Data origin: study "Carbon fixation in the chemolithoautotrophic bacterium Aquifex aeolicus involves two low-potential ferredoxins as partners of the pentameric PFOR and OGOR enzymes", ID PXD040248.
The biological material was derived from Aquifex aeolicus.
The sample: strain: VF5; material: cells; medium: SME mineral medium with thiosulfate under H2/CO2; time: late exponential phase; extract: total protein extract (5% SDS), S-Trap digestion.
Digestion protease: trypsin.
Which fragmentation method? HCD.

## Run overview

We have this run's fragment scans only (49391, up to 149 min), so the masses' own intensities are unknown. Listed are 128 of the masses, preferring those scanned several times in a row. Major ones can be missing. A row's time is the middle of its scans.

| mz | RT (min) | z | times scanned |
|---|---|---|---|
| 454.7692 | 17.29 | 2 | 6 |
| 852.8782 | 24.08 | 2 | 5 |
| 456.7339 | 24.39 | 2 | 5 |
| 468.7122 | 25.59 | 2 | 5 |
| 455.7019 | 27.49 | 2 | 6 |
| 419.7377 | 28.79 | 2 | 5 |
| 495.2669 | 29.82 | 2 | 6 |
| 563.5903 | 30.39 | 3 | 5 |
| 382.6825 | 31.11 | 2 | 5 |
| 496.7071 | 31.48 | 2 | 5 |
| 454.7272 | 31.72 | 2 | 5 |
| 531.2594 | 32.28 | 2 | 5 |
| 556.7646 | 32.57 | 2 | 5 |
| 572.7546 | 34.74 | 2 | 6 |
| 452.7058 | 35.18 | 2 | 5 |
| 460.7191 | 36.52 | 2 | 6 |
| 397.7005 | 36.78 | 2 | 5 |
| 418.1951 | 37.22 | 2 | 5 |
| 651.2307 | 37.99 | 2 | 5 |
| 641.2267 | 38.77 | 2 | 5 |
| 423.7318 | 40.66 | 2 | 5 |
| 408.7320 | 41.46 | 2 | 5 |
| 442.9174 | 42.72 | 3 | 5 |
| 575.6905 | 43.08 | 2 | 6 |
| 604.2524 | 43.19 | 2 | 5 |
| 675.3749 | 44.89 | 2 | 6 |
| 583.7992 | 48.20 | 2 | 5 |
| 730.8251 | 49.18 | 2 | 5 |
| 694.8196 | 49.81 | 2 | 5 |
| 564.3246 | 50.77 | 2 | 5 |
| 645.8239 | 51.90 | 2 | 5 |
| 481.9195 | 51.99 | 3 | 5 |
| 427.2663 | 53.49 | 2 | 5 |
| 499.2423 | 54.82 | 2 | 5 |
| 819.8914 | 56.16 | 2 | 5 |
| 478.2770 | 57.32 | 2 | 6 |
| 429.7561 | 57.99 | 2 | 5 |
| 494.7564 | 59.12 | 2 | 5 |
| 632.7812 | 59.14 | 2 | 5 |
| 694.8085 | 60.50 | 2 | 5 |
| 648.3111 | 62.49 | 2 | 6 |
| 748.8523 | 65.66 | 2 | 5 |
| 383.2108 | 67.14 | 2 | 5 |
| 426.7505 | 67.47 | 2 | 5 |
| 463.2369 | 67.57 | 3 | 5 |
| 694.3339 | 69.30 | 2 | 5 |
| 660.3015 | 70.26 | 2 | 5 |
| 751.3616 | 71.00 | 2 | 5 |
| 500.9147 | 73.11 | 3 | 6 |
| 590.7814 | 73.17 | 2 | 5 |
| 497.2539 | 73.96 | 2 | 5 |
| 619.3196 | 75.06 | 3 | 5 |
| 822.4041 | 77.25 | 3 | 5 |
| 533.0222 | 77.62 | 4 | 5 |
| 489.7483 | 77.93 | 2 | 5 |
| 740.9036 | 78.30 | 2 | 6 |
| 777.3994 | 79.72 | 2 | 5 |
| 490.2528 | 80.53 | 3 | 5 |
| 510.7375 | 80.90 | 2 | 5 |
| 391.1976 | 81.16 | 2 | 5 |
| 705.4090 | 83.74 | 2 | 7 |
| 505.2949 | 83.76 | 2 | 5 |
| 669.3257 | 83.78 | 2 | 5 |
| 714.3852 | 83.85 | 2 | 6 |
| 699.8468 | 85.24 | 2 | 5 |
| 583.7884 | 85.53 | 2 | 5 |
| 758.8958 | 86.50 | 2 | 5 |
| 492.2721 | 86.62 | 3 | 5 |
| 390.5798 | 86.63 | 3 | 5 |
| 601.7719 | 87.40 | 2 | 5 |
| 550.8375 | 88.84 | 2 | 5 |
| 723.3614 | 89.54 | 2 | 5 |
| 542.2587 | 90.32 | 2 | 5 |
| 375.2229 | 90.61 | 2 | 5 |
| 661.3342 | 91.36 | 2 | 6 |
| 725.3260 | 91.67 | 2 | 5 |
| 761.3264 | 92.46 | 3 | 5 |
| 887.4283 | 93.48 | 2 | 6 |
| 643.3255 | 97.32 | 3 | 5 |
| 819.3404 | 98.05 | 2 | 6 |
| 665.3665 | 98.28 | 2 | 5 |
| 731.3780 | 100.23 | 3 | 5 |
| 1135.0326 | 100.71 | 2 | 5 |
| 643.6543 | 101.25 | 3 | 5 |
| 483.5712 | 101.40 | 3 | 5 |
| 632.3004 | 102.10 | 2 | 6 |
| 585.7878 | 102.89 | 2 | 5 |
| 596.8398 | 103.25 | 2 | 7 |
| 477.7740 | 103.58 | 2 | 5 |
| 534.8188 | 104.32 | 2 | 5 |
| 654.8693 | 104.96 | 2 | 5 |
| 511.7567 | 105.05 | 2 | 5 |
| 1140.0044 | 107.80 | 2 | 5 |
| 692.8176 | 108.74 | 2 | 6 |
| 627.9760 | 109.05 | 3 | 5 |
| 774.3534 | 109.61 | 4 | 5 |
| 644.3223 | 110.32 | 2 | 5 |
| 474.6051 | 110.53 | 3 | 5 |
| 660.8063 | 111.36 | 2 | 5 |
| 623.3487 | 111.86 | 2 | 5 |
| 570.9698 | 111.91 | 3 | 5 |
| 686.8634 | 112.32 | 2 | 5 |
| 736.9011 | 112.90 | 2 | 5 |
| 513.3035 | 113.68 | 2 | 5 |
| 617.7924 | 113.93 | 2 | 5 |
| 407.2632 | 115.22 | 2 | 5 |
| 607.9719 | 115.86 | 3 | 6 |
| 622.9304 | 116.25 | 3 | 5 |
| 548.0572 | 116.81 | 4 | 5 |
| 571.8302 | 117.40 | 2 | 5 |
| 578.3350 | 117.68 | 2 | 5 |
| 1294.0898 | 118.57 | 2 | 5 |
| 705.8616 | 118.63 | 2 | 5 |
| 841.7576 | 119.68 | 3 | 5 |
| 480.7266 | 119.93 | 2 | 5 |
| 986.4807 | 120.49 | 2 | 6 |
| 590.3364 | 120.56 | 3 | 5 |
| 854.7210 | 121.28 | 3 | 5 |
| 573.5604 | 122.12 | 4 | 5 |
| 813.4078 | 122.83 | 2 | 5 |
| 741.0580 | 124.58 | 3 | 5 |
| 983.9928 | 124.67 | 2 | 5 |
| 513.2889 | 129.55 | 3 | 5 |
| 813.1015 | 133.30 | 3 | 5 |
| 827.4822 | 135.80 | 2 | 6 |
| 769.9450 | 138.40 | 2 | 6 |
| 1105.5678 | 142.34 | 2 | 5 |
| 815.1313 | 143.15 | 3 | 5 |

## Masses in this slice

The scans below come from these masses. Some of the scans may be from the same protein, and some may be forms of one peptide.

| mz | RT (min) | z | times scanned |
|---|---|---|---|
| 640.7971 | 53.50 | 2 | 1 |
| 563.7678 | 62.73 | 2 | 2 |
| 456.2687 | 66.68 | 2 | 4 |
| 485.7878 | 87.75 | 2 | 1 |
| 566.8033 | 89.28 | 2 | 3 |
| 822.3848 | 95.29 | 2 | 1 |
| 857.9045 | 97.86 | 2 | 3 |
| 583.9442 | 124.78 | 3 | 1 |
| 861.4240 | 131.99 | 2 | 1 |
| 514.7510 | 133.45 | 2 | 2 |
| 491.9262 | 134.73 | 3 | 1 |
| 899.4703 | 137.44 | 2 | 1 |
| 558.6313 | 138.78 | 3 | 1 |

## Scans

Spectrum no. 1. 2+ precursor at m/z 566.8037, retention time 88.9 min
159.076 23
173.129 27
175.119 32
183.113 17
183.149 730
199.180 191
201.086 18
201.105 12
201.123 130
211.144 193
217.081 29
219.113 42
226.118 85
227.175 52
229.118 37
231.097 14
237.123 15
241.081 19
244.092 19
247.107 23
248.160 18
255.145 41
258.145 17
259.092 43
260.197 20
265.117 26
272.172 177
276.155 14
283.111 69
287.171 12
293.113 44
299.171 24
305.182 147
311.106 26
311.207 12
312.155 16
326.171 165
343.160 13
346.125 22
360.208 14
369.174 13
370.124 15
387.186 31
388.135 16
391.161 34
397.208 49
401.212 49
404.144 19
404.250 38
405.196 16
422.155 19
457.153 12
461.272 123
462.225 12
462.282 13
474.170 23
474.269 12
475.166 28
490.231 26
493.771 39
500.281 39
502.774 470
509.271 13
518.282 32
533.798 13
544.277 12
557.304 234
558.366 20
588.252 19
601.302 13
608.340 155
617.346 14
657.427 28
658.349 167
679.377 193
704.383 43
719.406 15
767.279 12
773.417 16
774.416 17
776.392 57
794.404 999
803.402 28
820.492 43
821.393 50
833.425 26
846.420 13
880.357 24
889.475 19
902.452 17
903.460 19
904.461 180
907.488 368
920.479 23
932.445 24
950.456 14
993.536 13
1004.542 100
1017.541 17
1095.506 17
Putative peptide: GAPIDAFGVGTK
Estimated confidence: very high
Protein: Nicotinate phosphoribosyltransferase (aq_1056, O67155)
Peak annotations:
- internal-GT, 159.076
- internal-PI-CO, 183.149
- internal-ID-CO, 201.123
- internal-PI, 211.144
- internal-AF, 219.113
- b_3, 226.118
- internal-ID, 229.118
- y_2, 248.160
- internal-VGT, 258.145
- y_3-H2O, 287.171
- y_3, 305.182
- internal-PID, 326.171
- internal-DAFG, 391.161
- internal-APID, 397.208
- y_4, 404.250
- y_5, 461.272
- y_10-H2O(2+), 493.771
- y_10(2+), 502.774
- internal-PIDAF, 544.277
- y_6, 608.340
- y_7, 679.377
- y_8-H2O, 776.392
- y_8, 794.404
- y_9-H2O, 889.475
- y_9, 907.488
- y_10, 1004.542

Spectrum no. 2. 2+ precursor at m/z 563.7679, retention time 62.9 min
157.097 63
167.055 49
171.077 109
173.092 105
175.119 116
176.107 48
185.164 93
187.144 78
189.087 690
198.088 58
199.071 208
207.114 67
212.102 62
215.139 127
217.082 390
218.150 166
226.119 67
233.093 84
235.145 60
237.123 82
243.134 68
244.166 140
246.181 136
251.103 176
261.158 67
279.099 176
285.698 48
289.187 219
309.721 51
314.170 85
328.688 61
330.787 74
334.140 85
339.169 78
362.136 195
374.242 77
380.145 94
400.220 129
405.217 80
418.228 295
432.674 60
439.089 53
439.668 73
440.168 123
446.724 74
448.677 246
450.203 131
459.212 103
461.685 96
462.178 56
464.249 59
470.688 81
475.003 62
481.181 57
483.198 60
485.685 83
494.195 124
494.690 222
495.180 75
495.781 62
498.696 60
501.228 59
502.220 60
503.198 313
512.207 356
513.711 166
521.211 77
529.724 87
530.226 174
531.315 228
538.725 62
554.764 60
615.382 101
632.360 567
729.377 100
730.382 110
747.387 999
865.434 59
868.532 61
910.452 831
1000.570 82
Putative peptide: DTYDTIEAAK
Estimated confidence: very high
Protein: Nicotinate phosphoribosyltransferase (aq_1056, O67155)
Peak annotations:
- internal-TI-CO, 187.144
- a_2, 189.087
- b_2-H2O, 199.071
- internal-TI, 215.139
- b_2, 217.082
- y_2, 218.150
- internal-IE, 243.134
- internal-YD-CO, 251.103
- internal-YD, 279.099
- y_3, 289.187
- internal-IEA, 314.170
- b_3-H2O, 362.136
- b_3, 380.145
- y_4-H2O, 400.220
- y_4, 418.228
- y_8-H2O(2+), 446.724
- internal-DTIE, 459.212
- y_5, 531.315
- prec-H2O(2+), 554.764
- y_6, 632.360
- y_7-H2O, 729.377
- y_7, 747.387
- y_8, 910.452

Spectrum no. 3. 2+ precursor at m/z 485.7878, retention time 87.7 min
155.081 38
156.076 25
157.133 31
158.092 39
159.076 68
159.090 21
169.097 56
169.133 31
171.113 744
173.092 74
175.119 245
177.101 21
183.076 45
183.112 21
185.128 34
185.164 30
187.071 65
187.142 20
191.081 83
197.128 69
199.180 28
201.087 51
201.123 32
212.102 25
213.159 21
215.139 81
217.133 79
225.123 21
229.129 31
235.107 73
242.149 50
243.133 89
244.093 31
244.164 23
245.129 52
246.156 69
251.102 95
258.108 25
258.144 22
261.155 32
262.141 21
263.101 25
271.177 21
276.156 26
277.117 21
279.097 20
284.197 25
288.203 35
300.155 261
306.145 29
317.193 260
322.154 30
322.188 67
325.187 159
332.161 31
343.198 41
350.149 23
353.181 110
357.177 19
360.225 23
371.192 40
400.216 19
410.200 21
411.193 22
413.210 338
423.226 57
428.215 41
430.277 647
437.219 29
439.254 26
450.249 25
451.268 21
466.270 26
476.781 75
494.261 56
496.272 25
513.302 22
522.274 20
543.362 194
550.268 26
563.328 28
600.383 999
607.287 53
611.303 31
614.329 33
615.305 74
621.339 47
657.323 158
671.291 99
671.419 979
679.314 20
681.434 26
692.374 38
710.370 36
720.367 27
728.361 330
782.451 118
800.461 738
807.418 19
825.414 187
Putative peptide: GLEAGILAAR
Estimated confidence: very high
Protein: Nicotinate phosphoribosyltransferase (aq_1056, O67155)
Peak annotations:
- internal-LA-CO, 157.133
- y_1-NH3, 158.092
- b_2, 171.113
- internal-EA-CO, 173.092
- y_1, 175.119
- internal-EA-H2O, 183.076
- internal-LA, 185.128
- internal-EA, 201.087
- internal-LE-CO, 215.139
- internal-LE-H2O, 225.123
- y_2-NH3, 229.129
- internal-AGI, 242.149
- internal-LE, 243.133
- y_2, 246.156
- internal-EAG, 258.108
- internal-GIL, 284.197
- b_3, 300.155
- y_3, 317.193
- a_4, 343.198
- b_4-H2O, 353.181
- b_4, 371.192
- a_5, 400.216
- b_5-H2O, 410.200
- b_5, 428.215
- y_4, 430.277
- prec-H2O(2+), 476.781
- y_5, 543.362
- y_6, 600.383
- y_7, 671.419
- y_8-H2O, 782.451
- y_8, 800.461

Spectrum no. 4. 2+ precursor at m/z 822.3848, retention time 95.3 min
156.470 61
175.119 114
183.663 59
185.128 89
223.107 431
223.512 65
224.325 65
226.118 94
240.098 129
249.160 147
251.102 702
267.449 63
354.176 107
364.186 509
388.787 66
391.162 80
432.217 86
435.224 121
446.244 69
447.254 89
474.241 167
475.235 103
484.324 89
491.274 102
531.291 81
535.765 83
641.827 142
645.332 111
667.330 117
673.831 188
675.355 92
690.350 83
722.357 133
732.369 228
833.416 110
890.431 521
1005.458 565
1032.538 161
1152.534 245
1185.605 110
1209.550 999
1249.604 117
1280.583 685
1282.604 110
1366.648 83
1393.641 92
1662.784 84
Putative peptide: SYIAGFDGTSNVEAGR
Estimated confidence: very high
Protein: Nicotinate phosphoribosyltransferase (aq_1056, O67155)
Peak annotations:
- y_1, 175.119
- internal-IA, 185.128
- a_2, 223.107
- b_2, 251.102
- b_3, 364.186
- internal-AGFD, 391.162
- y_4, 432.217
- b_4, 435.224
- y_5, 531.291
- y_6, 645.332
- y_7, 732.369
- y_8, 833.416
- y_9, 890.431
- y_10, 1005.458
- y_11, 1152.534
- y_12, 1209.550
- y_13, 1280.583

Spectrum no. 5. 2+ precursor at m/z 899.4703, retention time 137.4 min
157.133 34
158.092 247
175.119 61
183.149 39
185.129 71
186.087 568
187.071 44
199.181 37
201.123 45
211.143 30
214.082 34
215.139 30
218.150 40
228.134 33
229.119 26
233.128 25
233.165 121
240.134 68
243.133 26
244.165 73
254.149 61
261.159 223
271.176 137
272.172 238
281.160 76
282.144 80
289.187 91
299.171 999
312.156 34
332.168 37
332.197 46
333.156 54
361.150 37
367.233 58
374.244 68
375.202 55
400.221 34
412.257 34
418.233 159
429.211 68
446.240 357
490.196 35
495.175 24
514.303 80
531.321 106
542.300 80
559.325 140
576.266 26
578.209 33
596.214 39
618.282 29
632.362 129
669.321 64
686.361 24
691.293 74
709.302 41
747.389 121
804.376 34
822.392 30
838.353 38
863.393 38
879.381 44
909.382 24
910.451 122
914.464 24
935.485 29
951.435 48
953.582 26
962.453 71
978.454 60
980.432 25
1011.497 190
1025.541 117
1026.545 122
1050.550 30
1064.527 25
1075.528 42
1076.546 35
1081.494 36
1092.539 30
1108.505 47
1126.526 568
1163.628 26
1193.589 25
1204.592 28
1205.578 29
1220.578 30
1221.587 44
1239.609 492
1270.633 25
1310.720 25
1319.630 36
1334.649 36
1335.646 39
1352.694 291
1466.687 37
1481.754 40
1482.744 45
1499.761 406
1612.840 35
Relative to scan 2, the neutral mass is about 671.40 Da heavier. The peaks in common include scan 2's y_2, y_3, y_4, y_6, y_7 and y_8.
Putative peptide: NAIFLIDTYDTIEAAK
Estimated confidence: very high
Protein: Nicotinate phosphoribosyltransferase (aq_1056, O67155)
Peak annotations:
- internal-AI-CO, 157.133
- a_2, 158.092
- internal-AI, 185.129
- b_2, 186.087
- y_2-NH3, 201.123
- internal-TI, 215.139
- y_2, 218.150
- internal-ID, 229.119
- internal-IF-CO, 233.165
- internal-IE, 243.133
- internal-IF, 261.159
- a_3, 271.176
- b_3-H2O, 281.160
- b_3-NH3, 282.144
- y_3, 289.187
- b_3, 299.171
- internal-AIF, 332.197
- internal-IFL, 374.244
- y_4-H2O, 400.221
- y_4, 418.233
- b_4-NH3, 429.211
- b_4, 446.240
- internal-DTYD, 495.175
- b_5-NH3, 542.300
- b_5, 559.325
- y_6, 632.362
- y_7, 747.389
- y_8, 910.451
- y_9, 1011.497
- y_10-H2O, 1108.505
- y_10, 1126.526
- y_11, 1239.609
- y_12, 1352.694
- y_13-H2O, 1481.754
- y_13-NH3, 1482.744
- y_13, 1499.761
- y_14, 1612.840

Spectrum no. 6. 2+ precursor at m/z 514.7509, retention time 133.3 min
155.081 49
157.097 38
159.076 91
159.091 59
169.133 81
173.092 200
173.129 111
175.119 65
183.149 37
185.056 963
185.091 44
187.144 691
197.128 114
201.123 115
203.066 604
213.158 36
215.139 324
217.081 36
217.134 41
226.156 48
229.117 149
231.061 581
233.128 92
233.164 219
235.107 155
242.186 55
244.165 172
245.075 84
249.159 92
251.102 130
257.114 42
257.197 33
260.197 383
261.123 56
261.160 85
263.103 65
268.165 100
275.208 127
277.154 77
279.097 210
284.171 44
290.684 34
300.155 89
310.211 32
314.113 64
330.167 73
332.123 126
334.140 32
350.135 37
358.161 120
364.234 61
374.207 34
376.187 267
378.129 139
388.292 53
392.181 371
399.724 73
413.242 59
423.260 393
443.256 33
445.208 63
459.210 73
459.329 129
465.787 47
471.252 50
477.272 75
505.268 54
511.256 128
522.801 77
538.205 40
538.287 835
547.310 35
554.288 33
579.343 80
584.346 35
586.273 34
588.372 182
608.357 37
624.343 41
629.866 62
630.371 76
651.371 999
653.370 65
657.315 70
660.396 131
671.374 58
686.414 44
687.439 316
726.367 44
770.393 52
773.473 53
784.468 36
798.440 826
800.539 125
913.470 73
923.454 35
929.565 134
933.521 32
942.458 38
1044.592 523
Putative peptide: DDFLDYLK
Estimated confidence: very high
Protein: Nicotinate phosphoribosyltransferase (aq_1056, O67155)
Peak annotations:
- a_2, 203.066
- b_2, 231.061
- y_2-H2O, 242.186
- y_2, 260.197
- a_3, 350.135
- internal-DFL, 376.187
- b_3, 378.129
- internal-LDY, 392.181
- y_6(2+), 399.724
- y_3, 423.260
- internal-LDYL, 505.268
- y_4, 538.287
- y_5, 651.371
- y_6, 798.440
- y_7, 913.470

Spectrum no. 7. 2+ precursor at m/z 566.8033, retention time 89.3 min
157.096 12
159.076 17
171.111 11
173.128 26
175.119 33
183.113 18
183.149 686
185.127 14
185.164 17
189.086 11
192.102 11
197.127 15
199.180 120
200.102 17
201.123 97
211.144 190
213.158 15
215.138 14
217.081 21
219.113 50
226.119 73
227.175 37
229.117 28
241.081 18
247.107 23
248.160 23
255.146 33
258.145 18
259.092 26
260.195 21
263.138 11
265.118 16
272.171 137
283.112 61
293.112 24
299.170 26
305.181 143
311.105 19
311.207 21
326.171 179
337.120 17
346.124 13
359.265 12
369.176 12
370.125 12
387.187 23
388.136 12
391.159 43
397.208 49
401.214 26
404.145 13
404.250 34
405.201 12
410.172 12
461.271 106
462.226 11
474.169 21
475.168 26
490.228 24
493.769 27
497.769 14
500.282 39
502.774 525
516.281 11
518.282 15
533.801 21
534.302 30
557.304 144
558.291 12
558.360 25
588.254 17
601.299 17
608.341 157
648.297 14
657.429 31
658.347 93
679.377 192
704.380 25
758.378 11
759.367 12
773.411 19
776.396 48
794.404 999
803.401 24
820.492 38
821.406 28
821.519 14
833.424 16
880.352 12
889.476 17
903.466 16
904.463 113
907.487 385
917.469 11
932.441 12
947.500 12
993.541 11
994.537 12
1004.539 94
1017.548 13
The same precursor as scan 1 and at about the same time. The peaks in common include that scan's y_4, y_5, y_6, y_7, y_8, y_9, y_10 and y_10(2+).
Putative peptide: GAPIDAFGVGTK
Estimated confidence: very high
Protein: Nicotinate phosphoribosyltransferase (aq_1056, O67155)
Peak annotations:
- internal-GV, 157.096
- internal-GT, 159.076
- internal-PI-CO, 183.149
- internal-ID-CO, 201.123
- internal-PI, 211.144
- internal-AF, 219.113
- b_3, 226.119
- internal-ID, 229.117
- y_2, 248.160
- internal-VGT, 258.145
- y_3, 305.181
- internal-PID, 326.171
- internal-DAFG, 391.159
- internal-APID, 397.208
- y_4, 404.250
- y_5, 461.271
- y_10-H2O(2+), 493.769
- y_10(2+), 502.774
- prec-NH3(2+), 558.291
- internal-PIDAFG, 601.299
- y_6, 608.341
- y_7, 679.377
- y_8-H2O, 776.396
- y_8, 794.404
- y_9-H2O, 889.476
- y_9, 907.487
- y_10, 1004.539

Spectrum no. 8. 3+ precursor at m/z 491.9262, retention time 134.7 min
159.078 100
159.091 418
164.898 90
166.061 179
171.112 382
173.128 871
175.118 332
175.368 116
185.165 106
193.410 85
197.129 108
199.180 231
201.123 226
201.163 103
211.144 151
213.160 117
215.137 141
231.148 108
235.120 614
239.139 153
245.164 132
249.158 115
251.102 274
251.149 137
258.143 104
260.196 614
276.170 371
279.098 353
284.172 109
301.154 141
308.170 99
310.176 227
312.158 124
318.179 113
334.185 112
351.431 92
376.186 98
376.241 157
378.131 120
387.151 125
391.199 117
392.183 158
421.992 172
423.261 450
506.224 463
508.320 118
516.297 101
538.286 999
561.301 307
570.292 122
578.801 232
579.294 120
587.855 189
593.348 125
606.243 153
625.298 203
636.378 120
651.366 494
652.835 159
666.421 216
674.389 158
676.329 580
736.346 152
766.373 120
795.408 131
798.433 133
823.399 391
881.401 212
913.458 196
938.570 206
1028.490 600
Compared with scan 6, this peptide measures about 445.27 Da heavier. Recurring here: that scan's y_2, y_3, y_4, y_5, y_6 and y_7. Moved by the same mass: that scan's b_2 to 676.329 (b_6 here), b_3 to 823.399 (b_7 here).
Putative peptide: GIFKDDFLDYLK
Estimated confidence: very high
Protein: Nicotinate phosphoribosyltransferase (aq_1056, O67155)
Peak annotations:
- b_2, 171.112
- y_2, 260.196
- b_3, 318.179
- internal-DFL, 376.186
- internal-DDF, 378.131
- internal-FKD, 391.199
- internal-LDY, 392.183
- y_3, 423.261
- internal-FKDD, 506.224
- y_4, 538.286
- b_5, 561.301
- y_9-NH3(2+), 570.292
- y_9(2+), 578.801
- y_5, 651.366
- b_6, 676.329
- y_6, 798.433
- b_7, 823.399
- y_7, 913.458
- y_8, 1028.490

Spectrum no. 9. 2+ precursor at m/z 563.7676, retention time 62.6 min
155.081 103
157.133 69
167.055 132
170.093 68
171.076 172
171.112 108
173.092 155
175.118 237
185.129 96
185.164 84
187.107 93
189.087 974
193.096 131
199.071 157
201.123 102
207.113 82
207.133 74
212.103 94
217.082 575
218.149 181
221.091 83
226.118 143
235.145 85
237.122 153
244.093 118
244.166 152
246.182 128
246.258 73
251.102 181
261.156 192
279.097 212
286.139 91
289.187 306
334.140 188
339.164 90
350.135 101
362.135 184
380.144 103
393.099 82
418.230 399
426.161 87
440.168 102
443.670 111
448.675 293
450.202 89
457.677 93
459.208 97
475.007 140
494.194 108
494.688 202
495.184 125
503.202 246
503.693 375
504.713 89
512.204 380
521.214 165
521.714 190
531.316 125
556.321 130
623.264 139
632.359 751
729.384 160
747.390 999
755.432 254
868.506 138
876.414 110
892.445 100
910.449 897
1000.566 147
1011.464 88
The same precursor as scan 2 and at about the same time. The peaks in common include scan 2's b_3, y_2, y_3, y_4, y_5, y_6, y_7 and y_8.
Putative peptide: DTYDTIEAAK
Estimated confidence: very high
Protein: Nicotinate phosphoribosyltransferase (aq_1056, O67155)
Peak annotations:
- a_2, 189.087
- b_2-H2O, 199.071
- y_2-NH3, 201.123
- b_2, 217.082
- y_2, 218.149
- internal-YD-CO, 251.102
- internal-YD, 279.097
- y_3, 289.187
- b_3-H2O, 362.135
- b_3, 380.144
- y_4, 418.230
- internal-DTIE, 459.208
- y_5, 531.316
- y_6, 632.359
- y_7-H2O, 729.384
- y_7, 747.390
- y_8-H2O, 892.445
- y_8, 910.449

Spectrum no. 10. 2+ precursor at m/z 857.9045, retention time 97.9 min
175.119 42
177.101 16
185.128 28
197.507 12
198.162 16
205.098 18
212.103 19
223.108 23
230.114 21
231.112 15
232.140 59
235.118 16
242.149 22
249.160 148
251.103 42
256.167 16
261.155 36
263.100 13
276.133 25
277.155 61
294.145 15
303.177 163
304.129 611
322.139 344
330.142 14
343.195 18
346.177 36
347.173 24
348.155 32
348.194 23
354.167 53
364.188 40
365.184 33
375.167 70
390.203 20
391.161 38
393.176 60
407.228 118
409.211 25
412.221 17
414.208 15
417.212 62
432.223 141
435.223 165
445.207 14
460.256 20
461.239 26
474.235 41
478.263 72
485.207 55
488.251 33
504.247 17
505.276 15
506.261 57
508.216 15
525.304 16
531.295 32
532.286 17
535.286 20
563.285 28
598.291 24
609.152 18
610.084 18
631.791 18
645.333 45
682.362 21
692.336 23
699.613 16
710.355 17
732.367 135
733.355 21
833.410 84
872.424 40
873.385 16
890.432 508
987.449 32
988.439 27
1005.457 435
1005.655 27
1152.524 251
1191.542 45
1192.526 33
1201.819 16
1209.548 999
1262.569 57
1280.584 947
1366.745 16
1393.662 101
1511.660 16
Relative to scan 4, this peptide measures about 71.04 Da heavier. Recurring here: scan 4's y_6, y_7, y_8, y_9, y_10, y_11, y_12 and y_13. Shifted by that mass: scan 4's b_2 to 322.139 (b_3 here), b_3 to 435.223 (b_4 here), b_4 to 506.261 (b_5 here).
Putative peptide: ASYIAGFDGTSNVEAGR
Estimated confidence: very high
Protein: Nicotinate phosphoribosyltransferase (aq_1056, O67155)
Peak annotations:
- y_1, 175.119
- internal-GF-CO, 177.101
- internal-IA, 185.128
- internal-GF, 205.098
- internal-SY-CO, 223.108
- y_2, 232.140
- internal-IAG, 242.149
- internal-YI-CO, 249.160
- internal-SY, 251.103
- internal-FD, 263.100
- internal-AGF, 276.133
- internal-YI, 277.155
- a_3, 294.145
- y_3, 303.177
- b_3-H2O, 304.129
- b_3, 322.139
- internal-SYI-H2O, 346.177
- internal-YIA, 348.194
- internal-SYI, 364.188
- internal-AGFD, 391.161
- a_4, 407.228
- y_4-H2O, 414.208
- y_8(2+), 417.212
- y_4, 432.223
- b_4, 435.223
- a_5, 478.263
- b_5-H2O, 488.251
- b_5, 506.261
- y_5, 531.295
- a_6, 535.286
- b_6, 563.285
- y_13-H2O(2+), 631.791
- y_6, 645.333
- b_7-H2O, 692.336
- b_7, 710.355
- y_7, 732.367
- y_8, 833.410
- y_9-H2O, 872.424
- y_9, 890.432
- y_10-H2O, 987.449
- y_10-NH3, 988.439
- y_10, 1005.457
- y_11, 1152.524
- y_12-H2O, 1191.542
- y_12-NH3, 1192.526
- y_12, 1209.548
- y_13-H2O, 1262.569
- y_13, 1280.584
- y_14, 1393.662

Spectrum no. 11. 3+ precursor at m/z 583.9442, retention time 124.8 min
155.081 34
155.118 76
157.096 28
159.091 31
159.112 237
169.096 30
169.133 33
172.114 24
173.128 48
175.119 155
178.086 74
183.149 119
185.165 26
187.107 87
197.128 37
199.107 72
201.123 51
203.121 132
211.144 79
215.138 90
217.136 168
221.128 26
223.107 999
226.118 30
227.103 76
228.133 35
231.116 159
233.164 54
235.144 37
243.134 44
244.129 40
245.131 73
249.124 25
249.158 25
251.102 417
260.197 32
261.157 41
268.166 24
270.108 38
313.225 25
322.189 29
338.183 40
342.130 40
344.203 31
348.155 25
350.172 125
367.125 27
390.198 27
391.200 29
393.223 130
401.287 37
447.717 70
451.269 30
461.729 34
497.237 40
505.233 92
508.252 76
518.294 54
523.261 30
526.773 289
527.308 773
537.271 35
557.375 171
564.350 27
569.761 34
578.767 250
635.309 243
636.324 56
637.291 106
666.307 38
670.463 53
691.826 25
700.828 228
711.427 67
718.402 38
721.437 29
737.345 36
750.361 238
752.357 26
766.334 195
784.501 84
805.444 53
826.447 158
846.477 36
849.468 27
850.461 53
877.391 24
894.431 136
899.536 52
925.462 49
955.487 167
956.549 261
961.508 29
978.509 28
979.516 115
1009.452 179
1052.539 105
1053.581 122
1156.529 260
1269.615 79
Putative peptide: SYVMIFDKEEDAFR
Estimated confidence: very high
Protein: Nicotinate phosphoribosyltransferase (aq_1056, O67155)
Peak annotations:
- y_1, 175.119
- internal-VM-CO, 203.121
- internal-MI-CO, 217.136
- a_2, 223.107
- internal-VM, 231.116
- internal-IF-CO, 233.164
- internal-DK, 244.129
- internal-MI, 245.131
- b_2, 251.102
- internal-IF, 261.157
- y_2, 322.189
- internal-VMI, 344.203
- b_3, 350.172
- internal-FDK, 391.200
- y_3, 393.223
- y_7(2+), 447.717
- y_8(2+), 505.233
- y_4, 508.252
- y_9-H2O(2+), 569.761
- y_9(2+), 578.767
- y_10(2+), 635.309
- y_5, 637.291
- y_11-H2O(2+), 691.826
- y_11(2+), 700.828
- y_12(2+), 750.361
- y_6, 766.334
- y_7-NH3, 877.391
- y_7, 894.431
- y_8, 1009.452
- y_9, 1156.529
- y_10, 1269.615

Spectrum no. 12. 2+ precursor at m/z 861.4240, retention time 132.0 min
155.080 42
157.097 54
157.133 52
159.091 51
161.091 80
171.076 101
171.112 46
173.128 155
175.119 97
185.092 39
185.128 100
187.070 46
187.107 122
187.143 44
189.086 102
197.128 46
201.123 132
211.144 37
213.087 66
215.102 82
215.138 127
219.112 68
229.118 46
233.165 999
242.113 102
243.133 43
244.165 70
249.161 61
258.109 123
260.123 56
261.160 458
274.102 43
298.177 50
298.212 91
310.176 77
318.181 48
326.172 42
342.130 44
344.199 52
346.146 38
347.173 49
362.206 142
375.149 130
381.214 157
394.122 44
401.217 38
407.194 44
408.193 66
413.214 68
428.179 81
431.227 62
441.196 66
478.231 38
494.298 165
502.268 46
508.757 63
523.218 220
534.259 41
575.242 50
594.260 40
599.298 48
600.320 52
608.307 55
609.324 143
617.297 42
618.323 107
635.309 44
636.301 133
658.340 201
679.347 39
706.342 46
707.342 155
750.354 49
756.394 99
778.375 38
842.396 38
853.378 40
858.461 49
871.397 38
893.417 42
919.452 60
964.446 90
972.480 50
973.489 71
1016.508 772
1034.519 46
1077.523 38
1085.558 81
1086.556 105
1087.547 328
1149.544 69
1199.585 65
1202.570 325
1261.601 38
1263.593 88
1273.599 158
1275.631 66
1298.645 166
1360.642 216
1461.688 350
Putative peptide: FITSADAPYFDIAYK
Estimated confidence: very high
Protein: Nicotinate phosphoribosyltransferase (aq_1056, O67155)
Peak annotations:
- internal-IA-CO, 157.133
- internal-TS-CO, 161.091
- internal-TS-H2O, 171.076
- internal-IA, 185.128
- internal-AD, 187.070
- internal-IT-CO, 187.143
- internal-TS, 189.086
- internal-IT-H2O, 197.128
- internal-DI-CO, 201.123
- internal-IT, 215.138
- internal-DI, 229.118
- a_2, 233.165
- internal-TSA-H2O, 242.113
- internal-ADA, 258.109
- internal-TSA, 260.123
- b_2, 261.160
- internal-SAD, 274.102
- y_2, 310.176
- b_3-H2O, 344.199
- b_3, 362.206
- internal-TSAD, 375.149
- y_3, 381.214
- internal-PYF, 408.193
- b_4-H2O, 431.227
- y_4, 494.298
- b_5-H2O, 502.268
- y_8(2+), 508.757
- internal-PYFD, 523.218
- y_5, 609.324
- b_6-H2O, 617.297
- b_6, 635.309
- internal-PYFDI, 636.301
- b_7, 706.342
- internal-PYFDIA, 707.342
- y_6, 756.394
- y_7, 919.452
- y_8, 1016.508
- y_9, 1087.547
- y_10, 1202.570
- y_11, 1273.599
- y_12, 1360.642
- y_13, 1461.688

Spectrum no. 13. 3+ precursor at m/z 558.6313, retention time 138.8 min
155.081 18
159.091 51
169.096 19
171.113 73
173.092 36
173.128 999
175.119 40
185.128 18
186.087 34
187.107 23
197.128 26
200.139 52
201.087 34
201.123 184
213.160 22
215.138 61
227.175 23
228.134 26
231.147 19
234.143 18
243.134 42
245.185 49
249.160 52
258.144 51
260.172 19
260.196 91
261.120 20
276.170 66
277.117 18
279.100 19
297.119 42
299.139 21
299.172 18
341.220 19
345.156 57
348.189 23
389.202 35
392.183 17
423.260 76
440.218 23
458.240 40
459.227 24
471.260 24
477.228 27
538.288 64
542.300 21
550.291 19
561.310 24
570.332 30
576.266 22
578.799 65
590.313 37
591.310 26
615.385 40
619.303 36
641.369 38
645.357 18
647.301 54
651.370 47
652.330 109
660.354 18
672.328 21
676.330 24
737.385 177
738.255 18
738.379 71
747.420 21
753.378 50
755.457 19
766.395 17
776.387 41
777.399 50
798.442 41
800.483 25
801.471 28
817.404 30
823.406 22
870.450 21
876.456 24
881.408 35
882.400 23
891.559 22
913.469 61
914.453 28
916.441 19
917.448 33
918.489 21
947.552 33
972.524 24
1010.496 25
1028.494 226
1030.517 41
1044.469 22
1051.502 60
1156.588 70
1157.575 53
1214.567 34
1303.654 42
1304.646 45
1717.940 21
Relative to scan 8, the neutral mass is about 200.12 Da heavier. Shared peaks include scan 8's y_2, y_3, y_4, y_5, y_6, y_7, y_8 and y_9(2+). Shifted by that mass: scan 8's b_6 to 876.456 (b_8 here).
Putative peptide: SLGIFKDDFLDYLK
Estimated confidence: very high
Protein: Nicotinate phosphoribosyltransferase (aq_1056, O67155)
Peak annotations:
- internal-LG, 171.113
- a_2, 173.128
- b_2, 201.123
- b_3, 258.144
- y_2, 260.196
- internal-FK, 276.170
- internal-DY, 279.100
- internal-LDY, 392.183
- y_3, 423.260
- y_4, 538.288
- y_9(2+), 578.799
- y_5, 651.370
- y_10(2+), 652.330
- y_12(2+), 737.385
- y_6, 798.442
- b_8, 876.456
- y_7, 913.469
- y_8-H2O, 1010.496
- y_8, 1028.494
- y_9, 1156.588
- y_10, 1303.654

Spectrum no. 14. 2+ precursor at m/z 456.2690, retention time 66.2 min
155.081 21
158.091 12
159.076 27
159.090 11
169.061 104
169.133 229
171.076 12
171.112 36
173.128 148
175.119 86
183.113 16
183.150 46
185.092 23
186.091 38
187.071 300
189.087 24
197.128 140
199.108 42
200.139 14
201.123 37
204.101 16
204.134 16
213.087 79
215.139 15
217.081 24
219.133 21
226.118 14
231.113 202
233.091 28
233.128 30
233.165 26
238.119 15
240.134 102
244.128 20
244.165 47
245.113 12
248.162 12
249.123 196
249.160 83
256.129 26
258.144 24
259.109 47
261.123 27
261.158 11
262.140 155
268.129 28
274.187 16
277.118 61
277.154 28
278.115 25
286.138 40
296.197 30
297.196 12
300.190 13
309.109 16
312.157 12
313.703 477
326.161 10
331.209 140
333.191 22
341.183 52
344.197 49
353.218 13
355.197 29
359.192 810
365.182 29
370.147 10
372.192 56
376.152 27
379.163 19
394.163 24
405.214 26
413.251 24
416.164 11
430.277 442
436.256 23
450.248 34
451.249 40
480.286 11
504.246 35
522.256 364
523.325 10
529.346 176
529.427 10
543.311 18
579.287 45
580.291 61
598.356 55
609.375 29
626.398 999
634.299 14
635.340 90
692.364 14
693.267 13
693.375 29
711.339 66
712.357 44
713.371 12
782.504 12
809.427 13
Putative peptide: EGVPVVGVR
Estimated confidence: very high
Protein: Nicotinate phosphoribosyltransferase (aq_1056, O67155)
Peak annotations:
- y_1-NH3, 158.091
- a_2, 159.076
- b_2-H2O, 169.061
- internal-VP-CO, 169.133
- y_1, 175.119
- b_2, 187.071
- internal-VP, 197.128
- a_3, 258.144
- b_3-H2O, 268.129
- y_2, 274.187
- b_3, 286.138
- internal-VPV, 296.197
- y_6(2+), 313.703
- y_3, 331.209
- internal-GVPV, 353.218
- b_4-H2O, 365.182
- y_4-NH3, 413.251
- y_4, 430.277
- y_5, 529.346
- y_6-NH3, 609.375
- y_6, 626.398

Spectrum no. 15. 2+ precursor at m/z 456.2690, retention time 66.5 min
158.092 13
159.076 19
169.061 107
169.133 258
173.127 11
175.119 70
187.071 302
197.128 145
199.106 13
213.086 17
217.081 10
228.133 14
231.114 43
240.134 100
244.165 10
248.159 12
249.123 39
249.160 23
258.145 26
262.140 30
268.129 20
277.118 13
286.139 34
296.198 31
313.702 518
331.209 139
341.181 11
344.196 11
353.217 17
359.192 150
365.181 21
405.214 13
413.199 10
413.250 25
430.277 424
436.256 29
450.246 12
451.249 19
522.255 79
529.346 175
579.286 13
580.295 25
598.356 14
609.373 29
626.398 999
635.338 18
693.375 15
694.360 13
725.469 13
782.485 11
Same precursor as scan 14 and at about the same time. The peaks in common include scan 14's b_2, b_3, y_1, y_3, y_4, y_5, y_6 and y_6(2+).
Putative peptide: EGVPVVGVR
Estimated confidence: very high
Protein: Nicotinate phosphoribosyltransferase (aq_1056, O67155)
Peak annotations:
- y_1-NH3, 158.092
- a_2, 159.076
- b_2-H2O, 169.061
- internal-VP-CO, 169.133
- y_1, 175.119
- b_2, 187.071
- internal-VP, 197.128
- a_3, 258.145
- b_3-H2O, 268.129
- b_3, 286.139
- internal-VPV, 296.198
- y_6(2+), 313.702
- y_3, 331.209
- internal-GVPV, 353.217
- b_4-H2O, 365.181
- y_4-NH3, 413.250
- y_4, 430.277
- y_5, 529.346
- y_6-NH3, 609.373
- y_6, 626.398
- y_7, 725.469
- y_8, 782.485

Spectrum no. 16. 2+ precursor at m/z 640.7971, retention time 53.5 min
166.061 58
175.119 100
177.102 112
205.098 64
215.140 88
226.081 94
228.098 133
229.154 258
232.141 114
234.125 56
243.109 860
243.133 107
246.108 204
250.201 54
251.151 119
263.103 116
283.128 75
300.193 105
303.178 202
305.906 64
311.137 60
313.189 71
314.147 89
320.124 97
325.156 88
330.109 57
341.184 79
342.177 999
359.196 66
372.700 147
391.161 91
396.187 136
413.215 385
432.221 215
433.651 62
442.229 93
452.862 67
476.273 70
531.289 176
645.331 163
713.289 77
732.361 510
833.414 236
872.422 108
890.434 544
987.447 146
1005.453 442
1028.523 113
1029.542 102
Compared with scan 4, this peptide measures about 363.18 Da lighter. Recurring here: that scan's y_1, y_4, y_5, y_6, y_7, y_8, y_9 and y_10.
Putative peptide: AGFDGTSNVEAGR
Estimated confidence: very high
Protein: Nicotinate phosphoribosyltransferase (aq_1056, O67155)
Peak annotations:
- y_1, 175.119
- internal-GTS-H2O, 228.098
- y_2, 232.141
- internal-GTS, 246.108
- y_3, 303.178
- internal-GFD, 320.124
- b_4, 391.161
- y_4, 432.221
- y_5, 531.289
- y_6, 645.331
- y_7, 732.361
- y_8, 833.414
- y_9-H2O, 872.422
- y_9, 890.434
- y_10-H2O, 987.447
- y_10, 1005.453

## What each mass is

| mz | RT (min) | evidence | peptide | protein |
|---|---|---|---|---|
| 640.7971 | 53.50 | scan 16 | AGFDGTSNVEAGR | Nicotinate phosphoribosyltransferase (O67155) |
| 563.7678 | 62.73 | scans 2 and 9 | DTYDTIEAAK | Nicotinate phosphoribosyltransferase (O67155) |
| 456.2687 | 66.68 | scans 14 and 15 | EGVPVVGVR | Nicotinate phosphoribosyltransferase (O67155) |
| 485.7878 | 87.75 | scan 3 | GLEAGILAAR | Nicotinate phosphoribosyltransferase (O67155) |
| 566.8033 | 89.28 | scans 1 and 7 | GAPIDAFGVGTK | Nicotinate phosphoribosyltransferase (O67155) |
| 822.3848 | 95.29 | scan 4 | SYIAGFDGTSNVEAGR | Nicotinate phosphoribosyltransferase (O67155) |
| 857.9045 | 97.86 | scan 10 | ASYIAGFDGTSNVEAGR | Nicotinate phosphoribosyltransferase (O67155) |
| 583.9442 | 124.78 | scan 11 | SYVMIFDKEEDAFR | Nicotinate phosphoribosyltransferase (O67155) |
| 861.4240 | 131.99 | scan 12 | FITSADAPYFDIAYK | Nicotinate phosphoribosyltransferase (O67155) |
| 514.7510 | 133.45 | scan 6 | DDFLDYLK | Nicotinate phosphoribosyltransferase (O67155) |
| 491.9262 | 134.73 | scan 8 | GIFKDDFLDYLK | Nicotinate phosphoribosyltransferase (O67155) |
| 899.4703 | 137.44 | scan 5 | NAIFLIDTYDTIEAAK | Nicotinate phosphoribosyltransferase (O67155) |
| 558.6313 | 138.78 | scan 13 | SLGIFKDDFLDYLK | Nicotinate phosphoribosyltransferase (O67155) |

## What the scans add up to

- Scans 1, 2, 3, 4, 5, 6, 7, 8, 9, 10, 11, 12, 13, 14, 15 and 16: 13 peptides of Nicotinate phosphoribosyltransferase (aq_1056, O67155). These scans cover residues 71-84, 160-186, 199-212, 221-236, 244-252 and 297-323 of its 426 residues.